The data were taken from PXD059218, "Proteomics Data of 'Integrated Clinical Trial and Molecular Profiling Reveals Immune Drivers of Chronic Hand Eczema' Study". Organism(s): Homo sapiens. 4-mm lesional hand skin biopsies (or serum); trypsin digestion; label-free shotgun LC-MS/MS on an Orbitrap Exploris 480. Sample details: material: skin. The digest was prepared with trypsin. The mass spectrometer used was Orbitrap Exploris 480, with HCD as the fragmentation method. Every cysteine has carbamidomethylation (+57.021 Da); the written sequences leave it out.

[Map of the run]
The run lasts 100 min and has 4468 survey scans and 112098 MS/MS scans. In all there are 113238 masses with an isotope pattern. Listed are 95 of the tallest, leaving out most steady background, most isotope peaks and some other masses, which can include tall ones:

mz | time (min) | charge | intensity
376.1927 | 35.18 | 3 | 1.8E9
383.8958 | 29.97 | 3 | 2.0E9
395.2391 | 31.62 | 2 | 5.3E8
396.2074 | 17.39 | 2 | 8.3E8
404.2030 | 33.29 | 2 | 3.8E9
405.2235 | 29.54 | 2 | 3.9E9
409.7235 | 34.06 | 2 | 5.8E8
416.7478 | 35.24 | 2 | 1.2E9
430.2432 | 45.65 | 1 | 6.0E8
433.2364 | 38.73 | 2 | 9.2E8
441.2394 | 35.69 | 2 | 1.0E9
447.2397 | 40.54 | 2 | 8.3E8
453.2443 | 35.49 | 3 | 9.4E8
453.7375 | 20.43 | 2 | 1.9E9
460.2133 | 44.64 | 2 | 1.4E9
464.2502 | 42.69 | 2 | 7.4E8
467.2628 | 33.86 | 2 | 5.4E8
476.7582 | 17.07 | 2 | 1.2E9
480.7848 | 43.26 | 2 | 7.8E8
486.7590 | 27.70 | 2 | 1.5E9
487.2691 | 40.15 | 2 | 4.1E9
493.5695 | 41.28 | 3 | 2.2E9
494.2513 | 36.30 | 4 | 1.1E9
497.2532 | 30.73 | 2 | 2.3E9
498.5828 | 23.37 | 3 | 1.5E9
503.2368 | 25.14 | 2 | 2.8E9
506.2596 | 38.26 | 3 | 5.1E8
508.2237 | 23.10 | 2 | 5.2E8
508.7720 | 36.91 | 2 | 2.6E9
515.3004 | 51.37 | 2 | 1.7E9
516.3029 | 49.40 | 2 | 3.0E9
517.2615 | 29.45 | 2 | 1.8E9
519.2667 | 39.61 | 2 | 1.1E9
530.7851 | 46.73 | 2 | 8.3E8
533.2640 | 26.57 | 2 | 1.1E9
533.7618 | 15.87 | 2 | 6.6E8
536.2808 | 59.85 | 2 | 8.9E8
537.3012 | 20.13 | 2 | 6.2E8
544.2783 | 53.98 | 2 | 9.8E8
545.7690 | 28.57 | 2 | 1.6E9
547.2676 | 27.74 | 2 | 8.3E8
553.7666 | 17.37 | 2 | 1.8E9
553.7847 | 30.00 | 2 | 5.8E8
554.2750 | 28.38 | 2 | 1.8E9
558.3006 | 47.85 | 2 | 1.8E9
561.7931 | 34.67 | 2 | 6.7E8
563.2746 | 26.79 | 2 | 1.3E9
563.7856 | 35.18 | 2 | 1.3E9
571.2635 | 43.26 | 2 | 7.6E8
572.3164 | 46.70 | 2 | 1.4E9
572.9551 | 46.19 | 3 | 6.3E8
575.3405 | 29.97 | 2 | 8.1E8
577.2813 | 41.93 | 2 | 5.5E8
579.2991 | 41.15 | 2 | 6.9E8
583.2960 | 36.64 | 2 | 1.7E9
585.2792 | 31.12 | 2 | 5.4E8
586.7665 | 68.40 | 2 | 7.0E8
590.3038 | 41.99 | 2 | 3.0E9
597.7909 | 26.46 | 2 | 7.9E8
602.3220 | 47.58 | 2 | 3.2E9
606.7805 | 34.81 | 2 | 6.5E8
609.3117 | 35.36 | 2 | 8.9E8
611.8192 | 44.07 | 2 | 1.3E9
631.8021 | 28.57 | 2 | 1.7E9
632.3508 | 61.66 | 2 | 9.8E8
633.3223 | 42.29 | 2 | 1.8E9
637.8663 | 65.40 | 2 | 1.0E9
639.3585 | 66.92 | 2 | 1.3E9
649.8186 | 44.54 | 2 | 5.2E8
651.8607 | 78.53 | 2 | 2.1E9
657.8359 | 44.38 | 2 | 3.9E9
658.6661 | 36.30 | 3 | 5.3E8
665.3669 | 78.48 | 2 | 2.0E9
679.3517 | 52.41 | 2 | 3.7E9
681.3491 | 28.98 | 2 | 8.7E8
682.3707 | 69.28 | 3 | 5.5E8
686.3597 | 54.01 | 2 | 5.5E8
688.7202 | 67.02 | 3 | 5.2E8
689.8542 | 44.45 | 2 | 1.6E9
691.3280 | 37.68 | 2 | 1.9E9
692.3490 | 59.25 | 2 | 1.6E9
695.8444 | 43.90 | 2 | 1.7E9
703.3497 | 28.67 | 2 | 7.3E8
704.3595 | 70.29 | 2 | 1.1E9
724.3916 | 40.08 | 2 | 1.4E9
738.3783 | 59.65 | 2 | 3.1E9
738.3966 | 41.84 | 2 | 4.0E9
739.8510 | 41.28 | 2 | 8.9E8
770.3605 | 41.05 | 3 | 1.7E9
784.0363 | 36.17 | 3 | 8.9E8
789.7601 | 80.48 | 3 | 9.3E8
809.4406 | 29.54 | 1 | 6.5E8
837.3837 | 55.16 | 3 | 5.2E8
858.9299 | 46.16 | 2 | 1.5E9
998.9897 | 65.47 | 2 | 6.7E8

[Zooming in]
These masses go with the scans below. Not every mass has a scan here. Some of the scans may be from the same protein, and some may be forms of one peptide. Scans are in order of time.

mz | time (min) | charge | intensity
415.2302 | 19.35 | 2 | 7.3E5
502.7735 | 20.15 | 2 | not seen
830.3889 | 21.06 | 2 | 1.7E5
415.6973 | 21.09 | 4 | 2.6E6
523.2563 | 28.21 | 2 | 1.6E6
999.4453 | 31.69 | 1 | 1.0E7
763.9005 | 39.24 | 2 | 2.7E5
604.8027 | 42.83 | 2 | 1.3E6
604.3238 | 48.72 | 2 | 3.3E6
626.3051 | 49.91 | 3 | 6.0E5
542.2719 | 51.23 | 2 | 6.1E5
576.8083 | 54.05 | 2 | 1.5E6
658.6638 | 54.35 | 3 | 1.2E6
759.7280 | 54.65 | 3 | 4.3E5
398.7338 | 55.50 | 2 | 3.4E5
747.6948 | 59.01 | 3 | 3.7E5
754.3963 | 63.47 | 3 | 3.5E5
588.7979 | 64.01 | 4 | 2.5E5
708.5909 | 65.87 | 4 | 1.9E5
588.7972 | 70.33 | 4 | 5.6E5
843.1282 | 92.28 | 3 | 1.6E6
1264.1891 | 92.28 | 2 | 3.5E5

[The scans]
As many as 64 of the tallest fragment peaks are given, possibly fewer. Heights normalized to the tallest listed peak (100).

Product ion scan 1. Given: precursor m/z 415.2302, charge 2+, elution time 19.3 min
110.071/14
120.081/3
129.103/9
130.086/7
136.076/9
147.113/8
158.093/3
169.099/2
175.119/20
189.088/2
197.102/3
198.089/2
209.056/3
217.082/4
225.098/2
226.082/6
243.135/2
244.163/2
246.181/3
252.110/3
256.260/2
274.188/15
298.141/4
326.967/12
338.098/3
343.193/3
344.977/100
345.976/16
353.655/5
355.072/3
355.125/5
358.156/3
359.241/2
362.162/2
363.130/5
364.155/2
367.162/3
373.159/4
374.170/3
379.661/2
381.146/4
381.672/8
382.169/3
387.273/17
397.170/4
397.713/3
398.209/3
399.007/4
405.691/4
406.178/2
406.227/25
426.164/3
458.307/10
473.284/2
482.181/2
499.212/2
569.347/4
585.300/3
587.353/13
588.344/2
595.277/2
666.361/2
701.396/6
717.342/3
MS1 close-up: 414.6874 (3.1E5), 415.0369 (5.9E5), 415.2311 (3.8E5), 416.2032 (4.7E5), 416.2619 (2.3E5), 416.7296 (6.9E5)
Marked peaks:
175.119  y1
274.188  y2
387.273  y3
458.307  y4
587.353  y5
701.396  y6
158.093  y1-NH3
569.347  y5-H2O
225.098  b2-H2O
226.082  b2-NH3
355.125  b3-NH3
426.164  b4-NH3
406.227  precursor-H2O^2
Shortlist: {"QNEALVR": "high, 99%"}

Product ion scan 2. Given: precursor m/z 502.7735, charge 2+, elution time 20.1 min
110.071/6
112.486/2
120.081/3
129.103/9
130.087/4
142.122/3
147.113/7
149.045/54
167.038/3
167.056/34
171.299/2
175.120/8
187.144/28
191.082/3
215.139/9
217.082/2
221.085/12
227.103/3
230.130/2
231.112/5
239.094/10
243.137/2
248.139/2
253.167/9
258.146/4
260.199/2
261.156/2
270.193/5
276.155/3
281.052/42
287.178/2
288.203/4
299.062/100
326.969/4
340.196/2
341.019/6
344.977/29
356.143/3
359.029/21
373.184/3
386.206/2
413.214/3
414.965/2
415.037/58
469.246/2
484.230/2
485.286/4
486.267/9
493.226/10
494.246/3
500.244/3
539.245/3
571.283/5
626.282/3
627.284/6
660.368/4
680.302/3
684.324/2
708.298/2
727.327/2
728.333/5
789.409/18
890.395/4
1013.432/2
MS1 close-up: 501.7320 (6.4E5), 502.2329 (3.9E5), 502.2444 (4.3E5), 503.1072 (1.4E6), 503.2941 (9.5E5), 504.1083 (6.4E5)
Marked peaks: no assignments
Shortlist: no peptide assigned

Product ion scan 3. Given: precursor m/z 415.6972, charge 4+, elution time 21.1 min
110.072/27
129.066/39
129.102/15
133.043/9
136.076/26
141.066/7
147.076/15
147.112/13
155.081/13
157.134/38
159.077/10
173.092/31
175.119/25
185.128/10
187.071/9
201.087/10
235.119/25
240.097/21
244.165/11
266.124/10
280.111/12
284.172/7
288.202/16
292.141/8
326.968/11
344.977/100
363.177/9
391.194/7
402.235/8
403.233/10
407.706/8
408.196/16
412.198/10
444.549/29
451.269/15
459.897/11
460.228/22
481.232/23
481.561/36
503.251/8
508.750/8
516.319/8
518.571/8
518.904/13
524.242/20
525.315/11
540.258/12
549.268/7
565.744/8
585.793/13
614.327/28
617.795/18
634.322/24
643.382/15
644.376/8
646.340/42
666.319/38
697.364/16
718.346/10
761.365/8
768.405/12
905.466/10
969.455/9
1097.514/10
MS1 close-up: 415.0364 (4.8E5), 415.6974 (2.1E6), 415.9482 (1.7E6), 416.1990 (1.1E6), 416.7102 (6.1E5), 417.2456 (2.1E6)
Marked peaks:
175.119  y1
288.202  y2
451.269  y3
614.327  y4
761.365  y5
969.455  y7
1097.514  y8
549.268  y8^2
617.795  y9^2
412.198  y9^3
666.319  y10^2
444.549  y10^3
201.087  b2
697.364  y5-CH4SO
768.405  y6-CH4SO
408.196  y6-NH3^2
905.466  y7-CH4SO
585.793  y9-CH4SO^2
634.322  y10-CH4SO^2
173.092  a2
363.177  internal QPH
110.072  imm. H
136.076  imm. Y
Shortlist: {"AEQPHQHAM(+15.99)YYLR": "high, 99%"}

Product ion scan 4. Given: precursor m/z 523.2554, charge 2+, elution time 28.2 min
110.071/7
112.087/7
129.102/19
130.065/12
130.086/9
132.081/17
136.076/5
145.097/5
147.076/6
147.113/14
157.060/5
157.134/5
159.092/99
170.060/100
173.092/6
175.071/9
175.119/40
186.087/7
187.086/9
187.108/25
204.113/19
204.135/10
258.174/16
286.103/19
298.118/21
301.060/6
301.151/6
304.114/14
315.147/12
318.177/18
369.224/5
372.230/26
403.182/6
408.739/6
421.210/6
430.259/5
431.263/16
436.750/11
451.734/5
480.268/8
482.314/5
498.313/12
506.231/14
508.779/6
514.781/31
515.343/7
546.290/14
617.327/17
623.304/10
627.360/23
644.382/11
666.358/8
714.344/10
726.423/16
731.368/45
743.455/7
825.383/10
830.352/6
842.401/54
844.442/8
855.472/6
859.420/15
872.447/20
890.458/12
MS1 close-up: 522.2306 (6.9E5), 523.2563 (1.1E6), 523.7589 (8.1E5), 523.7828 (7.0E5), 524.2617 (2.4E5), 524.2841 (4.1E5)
Marked peaks:
147.113  y1
204.135  y2
318.177  y3
431.263  y4
546.290  y5
617.327  y6
731.368  y7
859.420  y8
315.147  b2
129.102  y1-H2O
130.086  y1-NH3
187.108  y2-NH3
301.151  y3-NH3
714.344  y7-NH3
842.401  y8-NH3
421.210  y8-H2O^2
298.118  b2-NH3
159.092  imm. W
Shortlist: {"WQNADLNGK": "high, 99%"}

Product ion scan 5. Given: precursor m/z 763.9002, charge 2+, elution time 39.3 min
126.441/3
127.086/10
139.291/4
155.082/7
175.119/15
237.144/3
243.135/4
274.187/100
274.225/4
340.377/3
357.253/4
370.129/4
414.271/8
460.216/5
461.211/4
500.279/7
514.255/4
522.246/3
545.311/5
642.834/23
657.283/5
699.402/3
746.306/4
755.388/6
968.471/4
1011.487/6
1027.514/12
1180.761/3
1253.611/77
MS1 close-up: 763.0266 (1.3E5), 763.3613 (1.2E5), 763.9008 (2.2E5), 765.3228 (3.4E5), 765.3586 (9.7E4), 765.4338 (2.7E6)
Marked peaks:
175.119  y1
274.187  y2
1027.514  y9
514.255  y9^2
642.834  y11^2
243.135  b2
500.279  b4
968.471  b8
1253.611  b11
755.388  precursor-NH3^2
Shortlist: {"LETRPNQEGIDVR": "fairly high, 85%", "none of these": "very low, 15%"}

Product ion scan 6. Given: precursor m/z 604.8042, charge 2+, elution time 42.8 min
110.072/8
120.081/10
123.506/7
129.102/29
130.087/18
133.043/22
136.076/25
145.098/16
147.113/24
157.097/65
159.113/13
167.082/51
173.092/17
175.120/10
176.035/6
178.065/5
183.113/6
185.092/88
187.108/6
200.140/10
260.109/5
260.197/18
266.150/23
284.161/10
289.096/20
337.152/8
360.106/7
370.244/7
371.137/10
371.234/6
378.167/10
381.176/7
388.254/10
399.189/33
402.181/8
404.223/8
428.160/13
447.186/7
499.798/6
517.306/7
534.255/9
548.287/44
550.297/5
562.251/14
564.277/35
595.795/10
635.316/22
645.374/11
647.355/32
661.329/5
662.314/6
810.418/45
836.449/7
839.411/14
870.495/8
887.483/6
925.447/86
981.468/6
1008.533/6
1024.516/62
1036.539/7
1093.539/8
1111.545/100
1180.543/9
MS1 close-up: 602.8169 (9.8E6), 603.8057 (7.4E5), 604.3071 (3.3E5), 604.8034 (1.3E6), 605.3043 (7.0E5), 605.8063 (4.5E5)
Marked peaks:
147.113  y1
260.197  y2
388.254  y3
548.287  y4
647.355  y5
810.418  y6
925.447  y7
1024.516  y8
1111.545  y9
185.092  b2
284.161  b3
399.189  b4
562.251  b5
129.102  y1-H2O
130.087  y1-NH3
370.244  y3-H2O
1093.539  y9-H2O
167.082  b2-H2O
266.150  b3-H2O
381.176  b4-H2O
157.097  a2
534.255  a5
595.795  precursor-H2O^2
159.113  internal SV-CO
187.108  internal SV
260.109  internal VC
289.096  internal CQ
378.167  internal VDY
402.181  internal CQL
133.043  imm. C(cam)
136.076  imm. Y
Shortlist: {"PSVDYVCQLK": "high, 99%"}

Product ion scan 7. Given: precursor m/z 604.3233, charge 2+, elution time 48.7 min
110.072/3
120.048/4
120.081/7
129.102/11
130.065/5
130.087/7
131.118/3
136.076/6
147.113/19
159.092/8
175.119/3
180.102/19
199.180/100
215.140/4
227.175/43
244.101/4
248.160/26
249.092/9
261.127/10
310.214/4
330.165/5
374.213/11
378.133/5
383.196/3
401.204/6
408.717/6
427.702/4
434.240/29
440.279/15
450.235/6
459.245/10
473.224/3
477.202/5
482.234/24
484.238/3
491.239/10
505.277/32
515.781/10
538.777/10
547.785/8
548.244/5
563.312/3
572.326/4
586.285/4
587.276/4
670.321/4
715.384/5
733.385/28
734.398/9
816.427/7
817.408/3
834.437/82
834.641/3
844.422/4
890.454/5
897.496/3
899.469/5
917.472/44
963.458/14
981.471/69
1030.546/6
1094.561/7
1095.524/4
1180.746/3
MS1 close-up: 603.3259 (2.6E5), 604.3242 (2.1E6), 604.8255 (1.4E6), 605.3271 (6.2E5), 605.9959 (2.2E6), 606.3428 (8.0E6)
Marked peaks:
147.113  y1
248.160  y2
434.240  y3
505.277  y4
733.385  y6
834.437  y7
981.471  y8
491.239  y8^2
1094.561  y9
547.785  y9^2
227.175  b2
374.213  b3
129.102  y1-H2O
130.087  y1-NH3
715.384  y6-H2O
816.427  y7-H2O
817.408  y7-NH3
408.717  y7-H2O^2
917.472  y8-CH4SO
963.458  y8-H2O
482.234  y8-H2O^2
515.781  y9-CH4SO^2
538.777  y9-H2O^2
310.214  b3-CH4SO
586.285  b5-H2O
199.180  a2
572.326  precursor-CH4SO^2
249.092  internal M(+15.99)T
261.127  internal LM(+15.99)
330.165  internal TEV
378.133  internal M(+15.99)TE
401.204  internal TEVA
477.202  internal M(+15.99)TEV
159.092  imm. W
Shortlist: {"LLM(+15.99)TEVAWTK": "high, 99%"}

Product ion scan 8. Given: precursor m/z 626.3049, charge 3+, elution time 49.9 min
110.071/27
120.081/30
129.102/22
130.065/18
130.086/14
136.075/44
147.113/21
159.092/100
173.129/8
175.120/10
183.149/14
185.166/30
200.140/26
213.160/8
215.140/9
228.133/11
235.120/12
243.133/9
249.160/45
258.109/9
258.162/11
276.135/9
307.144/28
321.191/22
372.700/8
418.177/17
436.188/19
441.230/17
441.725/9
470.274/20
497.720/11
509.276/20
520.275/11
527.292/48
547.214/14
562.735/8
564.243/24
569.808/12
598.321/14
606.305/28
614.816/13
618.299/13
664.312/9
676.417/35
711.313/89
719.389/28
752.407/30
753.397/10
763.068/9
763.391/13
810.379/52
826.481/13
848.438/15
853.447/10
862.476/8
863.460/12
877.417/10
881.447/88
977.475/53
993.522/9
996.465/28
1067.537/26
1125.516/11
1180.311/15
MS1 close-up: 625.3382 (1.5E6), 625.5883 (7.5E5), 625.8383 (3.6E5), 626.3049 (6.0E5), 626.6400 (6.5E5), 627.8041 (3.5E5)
Marked peaks:
147.113  y1
307.144  y2
436.188  y3
564.243  y4
711.313  y5
810.379  y6
996.465  y7
1125.516  y8
470.274  b4
527.292  b5
752.407  b7
881.447  b8
441.230  b8^2
1067.537  b9
129.102  y1-H2O
130.086  y1-NH3
418.177  y3-H2O
547.214  y4-NH3
509.276  b5-H2O
258.109  internal QE
276.135  internal FQ
120.081  imm. F
159.092  imm. W
Shortlist: {"LRAEGPQEWVFQECK": "high, 99%"}

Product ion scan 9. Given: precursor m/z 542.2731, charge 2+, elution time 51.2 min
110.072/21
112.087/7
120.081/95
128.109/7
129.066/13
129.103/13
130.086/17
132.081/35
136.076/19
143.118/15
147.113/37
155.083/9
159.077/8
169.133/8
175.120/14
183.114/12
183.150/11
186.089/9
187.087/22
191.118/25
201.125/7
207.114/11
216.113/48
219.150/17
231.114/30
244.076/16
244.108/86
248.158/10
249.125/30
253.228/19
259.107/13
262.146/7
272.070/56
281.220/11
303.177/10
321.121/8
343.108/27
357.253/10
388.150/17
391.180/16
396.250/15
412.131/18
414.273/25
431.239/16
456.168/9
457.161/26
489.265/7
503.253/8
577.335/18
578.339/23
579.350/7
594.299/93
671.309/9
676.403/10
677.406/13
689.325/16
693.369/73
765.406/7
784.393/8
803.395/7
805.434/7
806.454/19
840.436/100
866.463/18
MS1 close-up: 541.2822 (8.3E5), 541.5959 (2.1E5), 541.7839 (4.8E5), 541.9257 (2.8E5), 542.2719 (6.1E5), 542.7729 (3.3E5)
Marked peaks:
175.120  y1
303.177  y2
431.239  y3
594.299  y4
693.369  y5
840.436  y6
244.108  b2
391.180  b3
216.113  a2
112.087  imm. R-NH3
120.081  imm. F
136.076  imm. Y
Shortlist: {"GWFVYQQR": "high, 99%"}

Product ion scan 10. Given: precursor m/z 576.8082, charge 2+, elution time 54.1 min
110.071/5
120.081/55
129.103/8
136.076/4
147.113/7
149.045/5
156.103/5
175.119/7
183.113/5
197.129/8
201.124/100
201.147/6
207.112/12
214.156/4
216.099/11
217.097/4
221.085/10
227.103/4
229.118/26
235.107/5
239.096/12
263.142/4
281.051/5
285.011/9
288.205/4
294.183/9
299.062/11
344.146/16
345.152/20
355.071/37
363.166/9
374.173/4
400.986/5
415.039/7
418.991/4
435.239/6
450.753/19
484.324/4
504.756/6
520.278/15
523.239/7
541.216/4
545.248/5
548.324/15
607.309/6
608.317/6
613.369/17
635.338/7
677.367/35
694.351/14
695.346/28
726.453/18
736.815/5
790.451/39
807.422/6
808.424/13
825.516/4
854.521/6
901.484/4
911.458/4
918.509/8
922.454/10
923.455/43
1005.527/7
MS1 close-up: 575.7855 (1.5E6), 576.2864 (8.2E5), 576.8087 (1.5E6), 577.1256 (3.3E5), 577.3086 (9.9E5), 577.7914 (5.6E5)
Marked peaks:
175.119  y1
288.205  y2
435.239  y3
548.324  y4
677.367  y5
790.451  y6
918.509  y7
235.107  b2
363.166  b3
484.324  y4-CH4SO
613.369  y5-CH4SO
726.453  y6-CH4SO
901.484  y7-NH3
450.753  y7-H2O^2
217.097  b2-H2O
345.152  b3-H2O
207.112  a2
120.081  imm. F
Shortlist: {"FSQIELM(+15.99)LR": "high, 99%"}
Probable co-eluting peptide: DIDISSPEFK (2+), giving y1 147.113, b2 229.118, y2 294.183, b3 344.146, y4 520.278, y5 607.309, y7 807.422, y8 922.454

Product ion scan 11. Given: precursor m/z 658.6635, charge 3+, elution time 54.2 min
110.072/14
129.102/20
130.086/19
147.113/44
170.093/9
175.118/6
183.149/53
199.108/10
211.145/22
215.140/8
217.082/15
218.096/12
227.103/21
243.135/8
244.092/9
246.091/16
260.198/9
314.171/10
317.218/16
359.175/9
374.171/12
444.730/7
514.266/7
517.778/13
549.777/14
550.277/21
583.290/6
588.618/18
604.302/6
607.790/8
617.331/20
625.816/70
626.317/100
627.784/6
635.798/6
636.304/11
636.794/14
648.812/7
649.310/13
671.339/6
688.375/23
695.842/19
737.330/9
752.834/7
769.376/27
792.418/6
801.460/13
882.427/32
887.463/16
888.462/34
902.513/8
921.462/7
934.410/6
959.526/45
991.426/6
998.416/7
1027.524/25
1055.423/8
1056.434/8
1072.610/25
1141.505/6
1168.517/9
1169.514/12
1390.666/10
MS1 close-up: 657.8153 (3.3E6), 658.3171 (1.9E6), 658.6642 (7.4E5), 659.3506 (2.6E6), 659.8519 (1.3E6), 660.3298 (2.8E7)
Marked peaks:
147.113  y1
260.198  y2
1027.524  y8
514.266  y8^2
1390.666  y11
695.842  y11^2
769.376  y12^2
882.427  y14^2
588.618  y14^3
626.317  y15^3
211.145  b2
129.102  y1-H2O
130.086  y1-NH3
183.149  a2
374.171  internal PEF
737.330  internal PEFPEH
110.072  imm. H
Shortlist: {"PLPEFPEHPFQEEHLK": "fairly high, 90%"}

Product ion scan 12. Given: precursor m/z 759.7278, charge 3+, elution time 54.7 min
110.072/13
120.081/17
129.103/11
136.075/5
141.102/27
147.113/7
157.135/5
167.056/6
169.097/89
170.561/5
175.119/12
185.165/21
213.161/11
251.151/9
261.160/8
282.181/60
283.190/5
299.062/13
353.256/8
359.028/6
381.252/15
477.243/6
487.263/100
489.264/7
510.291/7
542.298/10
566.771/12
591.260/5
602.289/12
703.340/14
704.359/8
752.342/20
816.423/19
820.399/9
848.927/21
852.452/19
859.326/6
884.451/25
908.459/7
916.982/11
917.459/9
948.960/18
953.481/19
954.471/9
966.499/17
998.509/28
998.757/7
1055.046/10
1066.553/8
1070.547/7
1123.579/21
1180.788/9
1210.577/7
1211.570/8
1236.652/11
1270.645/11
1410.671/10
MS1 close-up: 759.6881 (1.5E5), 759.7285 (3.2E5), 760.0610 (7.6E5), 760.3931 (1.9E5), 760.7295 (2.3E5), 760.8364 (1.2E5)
Marked peaks:
175.119  y1
487.263  y4
602.289  y5
703.340  y6
816.423  y7
953.481  y8
477.243  y8^2
1066.553  y9
1123.579  y10
1236.652  y11
820.399  y15^2
848.927  y16^2
884.451  y17^2
948.960  y18^2
998.509  y19^2
1055.046  y20^2
169.097  b2
282.181  b3
381.252  b4
510.291  b5
966.499  y19-CH4SO^2
141.102  a2
353.256  a4
185.165  internal IV-CO
213.161  internal IV
251.151  internal LH
110.072  imm. H
Shortlist: {"PAIVEAGGM(+15.99)QALGLHLTDPSQR": "high, 99%"}

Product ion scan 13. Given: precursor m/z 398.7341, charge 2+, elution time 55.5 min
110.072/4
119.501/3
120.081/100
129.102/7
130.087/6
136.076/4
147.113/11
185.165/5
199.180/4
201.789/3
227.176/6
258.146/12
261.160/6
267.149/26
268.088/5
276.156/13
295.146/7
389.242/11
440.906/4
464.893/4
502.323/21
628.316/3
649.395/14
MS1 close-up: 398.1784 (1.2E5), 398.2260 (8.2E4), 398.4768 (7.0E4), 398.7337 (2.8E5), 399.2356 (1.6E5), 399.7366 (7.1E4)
Marked peaks:
276.156  y3
389.242  y4
502.323  y5
649.395  y6
295.146  b2
258.146  y3-H2O
267.149  a2
199.180  internal II-CO
227.176  internal II
261.160  internal FI
120.081  imm. F
Shortlist: {"FFIIGVT": "fairly high, 95%"}

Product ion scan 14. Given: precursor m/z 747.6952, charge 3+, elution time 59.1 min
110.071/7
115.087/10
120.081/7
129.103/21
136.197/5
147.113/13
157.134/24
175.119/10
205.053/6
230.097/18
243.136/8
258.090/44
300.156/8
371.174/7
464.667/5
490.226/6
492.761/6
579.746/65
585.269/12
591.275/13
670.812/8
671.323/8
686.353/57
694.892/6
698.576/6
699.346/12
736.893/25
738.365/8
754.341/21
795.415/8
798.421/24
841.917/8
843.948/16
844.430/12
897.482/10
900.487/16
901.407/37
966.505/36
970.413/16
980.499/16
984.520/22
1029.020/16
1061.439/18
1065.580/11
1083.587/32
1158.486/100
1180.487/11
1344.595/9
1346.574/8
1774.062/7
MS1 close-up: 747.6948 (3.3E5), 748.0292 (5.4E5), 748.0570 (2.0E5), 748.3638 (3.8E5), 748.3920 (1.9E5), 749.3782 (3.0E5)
Marked peaks:
175.119  y1
490.226  y4
591.275  y5
754.341  y6
901.407  y7
1061.439  y8
1158.486  y9
579.746  y9^2
1344.595  y11
699.346  b6
798.421  b7
897.482  b8
984.520  b9
492.761  b9^2
1083.587  b10
966.505  b9-H2O
1065.580  b10-H2O
230.097  internal PC-CO
258.090  internal PC
120.081  imm. F
Shortlist: {"KPVVDCVVSVPCFYTDAER": "high, 99%"}

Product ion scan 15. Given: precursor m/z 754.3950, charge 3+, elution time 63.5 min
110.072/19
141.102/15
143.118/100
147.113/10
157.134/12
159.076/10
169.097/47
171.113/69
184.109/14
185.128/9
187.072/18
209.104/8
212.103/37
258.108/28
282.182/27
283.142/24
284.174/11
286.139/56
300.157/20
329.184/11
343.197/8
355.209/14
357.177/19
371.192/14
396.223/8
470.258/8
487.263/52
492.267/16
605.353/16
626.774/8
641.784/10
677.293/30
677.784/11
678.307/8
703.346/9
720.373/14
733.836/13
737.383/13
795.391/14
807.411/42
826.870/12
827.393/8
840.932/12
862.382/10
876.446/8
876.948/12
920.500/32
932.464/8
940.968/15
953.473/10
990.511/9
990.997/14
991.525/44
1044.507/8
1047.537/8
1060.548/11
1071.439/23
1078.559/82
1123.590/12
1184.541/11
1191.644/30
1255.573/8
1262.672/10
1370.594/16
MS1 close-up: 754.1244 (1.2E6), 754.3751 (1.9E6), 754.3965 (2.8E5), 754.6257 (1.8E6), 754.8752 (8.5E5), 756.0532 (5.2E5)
Compared with scan 12, this peptide measures about 16.00 Da lighter. Shared peaks include that scan's b2, b3, y4, y6, y8 and y10. Shifted by that mass, divided by the ion's charge: that scan's y16^2 to 840.932, y17^2 to 876.446, y18^2 to 940.968, y19^2 to 990.511.
Marked peaks:
487.263  y4
703.346  y6
953.473  y8
1123.590  y10
840.932  y16^2
876.446  y17^2
940.968  y18^2
990.511  y19^2
169.097  b2
282.182  b3
932.464  y18-NH3^2
141.102  a2
110.072  imm. H
876.948  y17^2+i
Shortlist: {"PAIVEAGGMQALGLHLTDPSQR": "fairly high, 90%"}

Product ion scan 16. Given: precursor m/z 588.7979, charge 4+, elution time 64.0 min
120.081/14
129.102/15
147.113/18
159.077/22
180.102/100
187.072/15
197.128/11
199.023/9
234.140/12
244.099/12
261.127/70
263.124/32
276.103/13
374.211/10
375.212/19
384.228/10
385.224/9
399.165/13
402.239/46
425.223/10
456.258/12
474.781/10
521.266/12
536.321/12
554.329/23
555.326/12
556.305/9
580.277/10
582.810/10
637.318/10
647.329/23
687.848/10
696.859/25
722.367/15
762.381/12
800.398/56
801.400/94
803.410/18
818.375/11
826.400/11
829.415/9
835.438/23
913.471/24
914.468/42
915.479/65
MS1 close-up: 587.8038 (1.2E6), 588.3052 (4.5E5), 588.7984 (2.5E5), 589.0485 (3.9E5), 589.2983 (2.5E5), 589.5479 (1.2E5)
Marked peaks:
147.113  y1
385.224  y3
456.258  y4
722.367  y6
835.438  y7
582.810  y10^2
647.329  y11^2
696.859  y12^2
762.381  y13^2
826.400  y14^2
521.266  y18^4
384.228  b4
554.329  b6
829.415  b8
129.102  y1-H2O
687.848  y12-H2O^2
536.321  b6-H2O
Shortlist: {"QAALGIM(+15.99)QMVEDTLIEHAHTK": "fairly high, 90%", "QAALGIMQM(+15.99)VEDTLIEHAHTK": "very low, 10%"}

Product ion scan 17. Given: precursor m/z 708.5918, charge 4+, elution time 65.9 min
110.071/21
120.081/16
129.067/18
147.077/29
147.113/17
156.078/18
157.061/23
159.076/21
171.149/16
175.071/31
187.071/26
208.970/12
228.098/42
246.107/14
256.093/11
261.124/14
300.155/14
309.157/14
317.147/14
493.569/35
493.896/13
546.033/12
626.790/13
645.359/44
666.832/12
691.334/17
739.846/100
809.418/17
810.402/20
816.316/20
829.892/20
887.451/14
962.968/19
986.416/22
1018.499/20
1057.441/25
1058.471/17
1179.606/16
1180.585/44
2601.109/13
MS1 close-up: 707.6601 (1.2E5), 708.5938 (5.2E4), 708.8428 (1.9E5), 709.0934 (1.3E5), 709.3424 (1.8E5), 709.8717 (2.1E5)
Marked peaks:
156.078  y1
816.316  y6
986.416  y8
1057.441  y9
739.846  y13^2
493.569  y13^3
175.071  b2
246.107  b3
317.147  b4
157.061  b2-H2O
228.098  b3-H2O
147.077  a2
129.067  internal AG
159.076  internal SA
300.155  internal ALD
309.157  internal PPN
110.071  imm. H
120.081  imm. F
Shortlist: {"SSAALDVHIGSLSDPPNIAGLSHFCEH": "fairly high, 90%"}

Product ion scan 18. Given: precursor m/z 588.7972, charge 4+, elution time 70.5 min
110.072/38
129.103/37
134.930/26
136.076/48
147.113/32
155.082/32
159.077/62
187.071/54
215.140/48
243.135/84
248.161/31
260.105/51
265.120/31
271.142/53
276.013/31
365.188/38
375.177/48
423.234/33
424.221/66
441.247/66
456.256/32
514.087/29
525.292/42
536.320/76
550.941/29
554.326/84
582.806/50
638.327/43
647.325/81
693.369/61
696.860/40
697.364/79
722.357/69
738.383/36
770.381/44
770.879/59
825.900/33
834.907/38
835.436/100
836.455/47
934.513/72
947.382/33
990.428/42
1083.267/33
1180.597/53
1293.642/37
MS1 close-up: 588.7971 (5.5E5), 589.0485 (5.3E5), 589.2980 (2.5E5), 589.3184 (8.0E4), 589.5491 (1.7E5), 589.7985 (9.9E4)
Same precursor as scan 16, but 6 min later. A modification may sit on another residue here, which would move the fragments between the two sites. The peaks in common include scan 16's b6, y1, y4, y6, y7, y10^2, y11^2 and y12^2.
Marked peaks:
147.113  y1
248.161  y2
456.256  y4
722.357  y6
835.436  y7
525.292  y9^2
582.806  y10^2
1293.642  y11
647.325  y11^2
696.860  y12^2
770.381  y13^2
271.142  b3
441.247  b5
554.326  b6
129.103  y1-H2O
638.327  y11-H2O^2
738.383  y13-CH4SO^2
825.900  y14-NH3^2
423.234  b5-H2O
424.221  b5-NH3
536.320  b6-H2O
215.140  internal TL
243.135  internal IE
260.105  internal MQ
110.072  imm. H
770.879  y13^2+i
Shortlist: {"QAALGIMQM(+15.99)VEDTLIEHAHTK": "fairly high, 95%"}

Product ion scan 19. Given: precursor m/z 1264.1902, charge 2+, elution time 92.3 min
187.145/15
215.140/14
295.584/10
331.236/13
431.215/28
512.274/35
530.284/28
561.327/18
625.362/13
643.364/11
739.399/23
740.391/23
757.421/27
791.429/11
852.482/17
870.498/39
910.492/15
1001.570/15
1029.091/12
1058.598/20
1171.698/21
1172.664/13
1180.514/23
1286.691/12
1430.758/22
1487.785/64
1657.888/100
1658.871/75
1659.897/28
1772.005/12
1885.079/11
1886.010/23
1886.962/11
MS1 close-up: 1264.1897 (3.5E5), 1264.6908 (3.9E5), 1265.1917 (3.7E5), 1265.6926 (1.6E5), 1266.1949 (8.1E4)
Marked peaks:
331.236  y3
561.327  y5
791.429  y7
1001.570  y9
1058.598  y10
1171.698  y11
1286.691  y12
1430.758  y14
1487.785  y15
1657.888  y17
215.140  b2
431.215  b4
530.284  b5
643.364  b6
757.421  b7
870.498  b8
512.274  b5-H2O
625.362  b6-H2O
739.399  b7-H2O
740.391  b7-NH3
852.482  b8-H2O
910.492  b9-NH3
187.145  a2
Shortlist: {"TITDVINIGIGGSDLGPLMVTEALK": "high, 99%"}

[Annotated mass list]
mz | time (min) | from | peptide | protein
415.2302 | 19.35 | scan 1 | QNEALVR | ANKRD22
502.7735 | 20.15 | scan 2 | not assigned | -
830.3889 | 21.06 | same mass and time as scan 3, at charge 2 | AEQPHQHAM(+15.99)YYLR | IDE
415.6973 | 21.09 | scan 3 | AEQPHQHAM(+15.99)YYLR | IDE
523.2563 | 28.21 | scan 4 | WQNADLNGK | IDE
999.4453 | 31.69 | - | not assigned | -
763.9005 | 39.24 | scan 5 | LETRPNQEGIDVR | IDE
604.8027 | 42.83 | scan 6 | PSVDYVCQLK | LANCL1
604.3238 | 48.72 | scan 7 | LLM(+15.99)TEVAWTK | IDE
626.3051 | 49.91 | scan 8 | LRAEGPQEWVFQECK | IDE
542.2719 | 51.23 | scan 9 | GWFVYQQR | IDE
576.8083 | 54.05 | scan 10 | FSQIELM(+15.99)LR | ANKRD22
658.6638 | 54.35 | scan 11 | PLPEFPEHPFQEEHLK | IDE
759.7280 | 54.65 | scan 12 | PAIVEAGGM(+15.99)QALGLHLTDPSQR | CTNNB1
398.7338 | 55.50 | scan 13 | FFIIGVT | ATP2B1 (or a close relative)
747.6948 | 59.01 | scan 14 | KPVVDCVVSVPCFYTDAER | HSPA4
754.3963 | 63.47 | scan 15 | PAIVEAGGMQALGLHLTDPSQR | CTNNB1
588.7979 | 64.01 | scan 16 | QAALGIM(+15.99)QMVEDTLIEHAHTK (site uncertain) | IDE
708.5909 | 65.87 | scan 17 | SSAALDVHIGSLSDPPNIAGLSHFCEH | IDE
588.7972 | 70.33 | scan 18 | QAALGIMQM(+15.99)VEDTLIEHAHTK | IDE
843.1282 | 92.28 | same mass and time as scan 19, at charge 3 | TITDVINIGIGGSDLGPLMVTEALK | GPI
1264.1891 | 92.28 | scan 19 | TITDVINIGIGGSDLGPLMVTEALK | GPI

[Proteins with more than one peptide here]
- Scans 1 and 10: 2 peptides of Ankyrin repeat domain-containing protein 22 (ANKRD22, Q5VYY1). These scans cover residues 113-119 and 180-188 of its 191 residues.
- Scans 3, 4, 5, 7, 8, 9, 11, 16, 17 and 18: 9 peptides of Insulin-degrading enzyme (IDE, P14735). These scans cover residues 86-112, 226-238, 284-299, 401-415, 513-521, 675-697, 736-756 and 775-782 of its 1019 residues.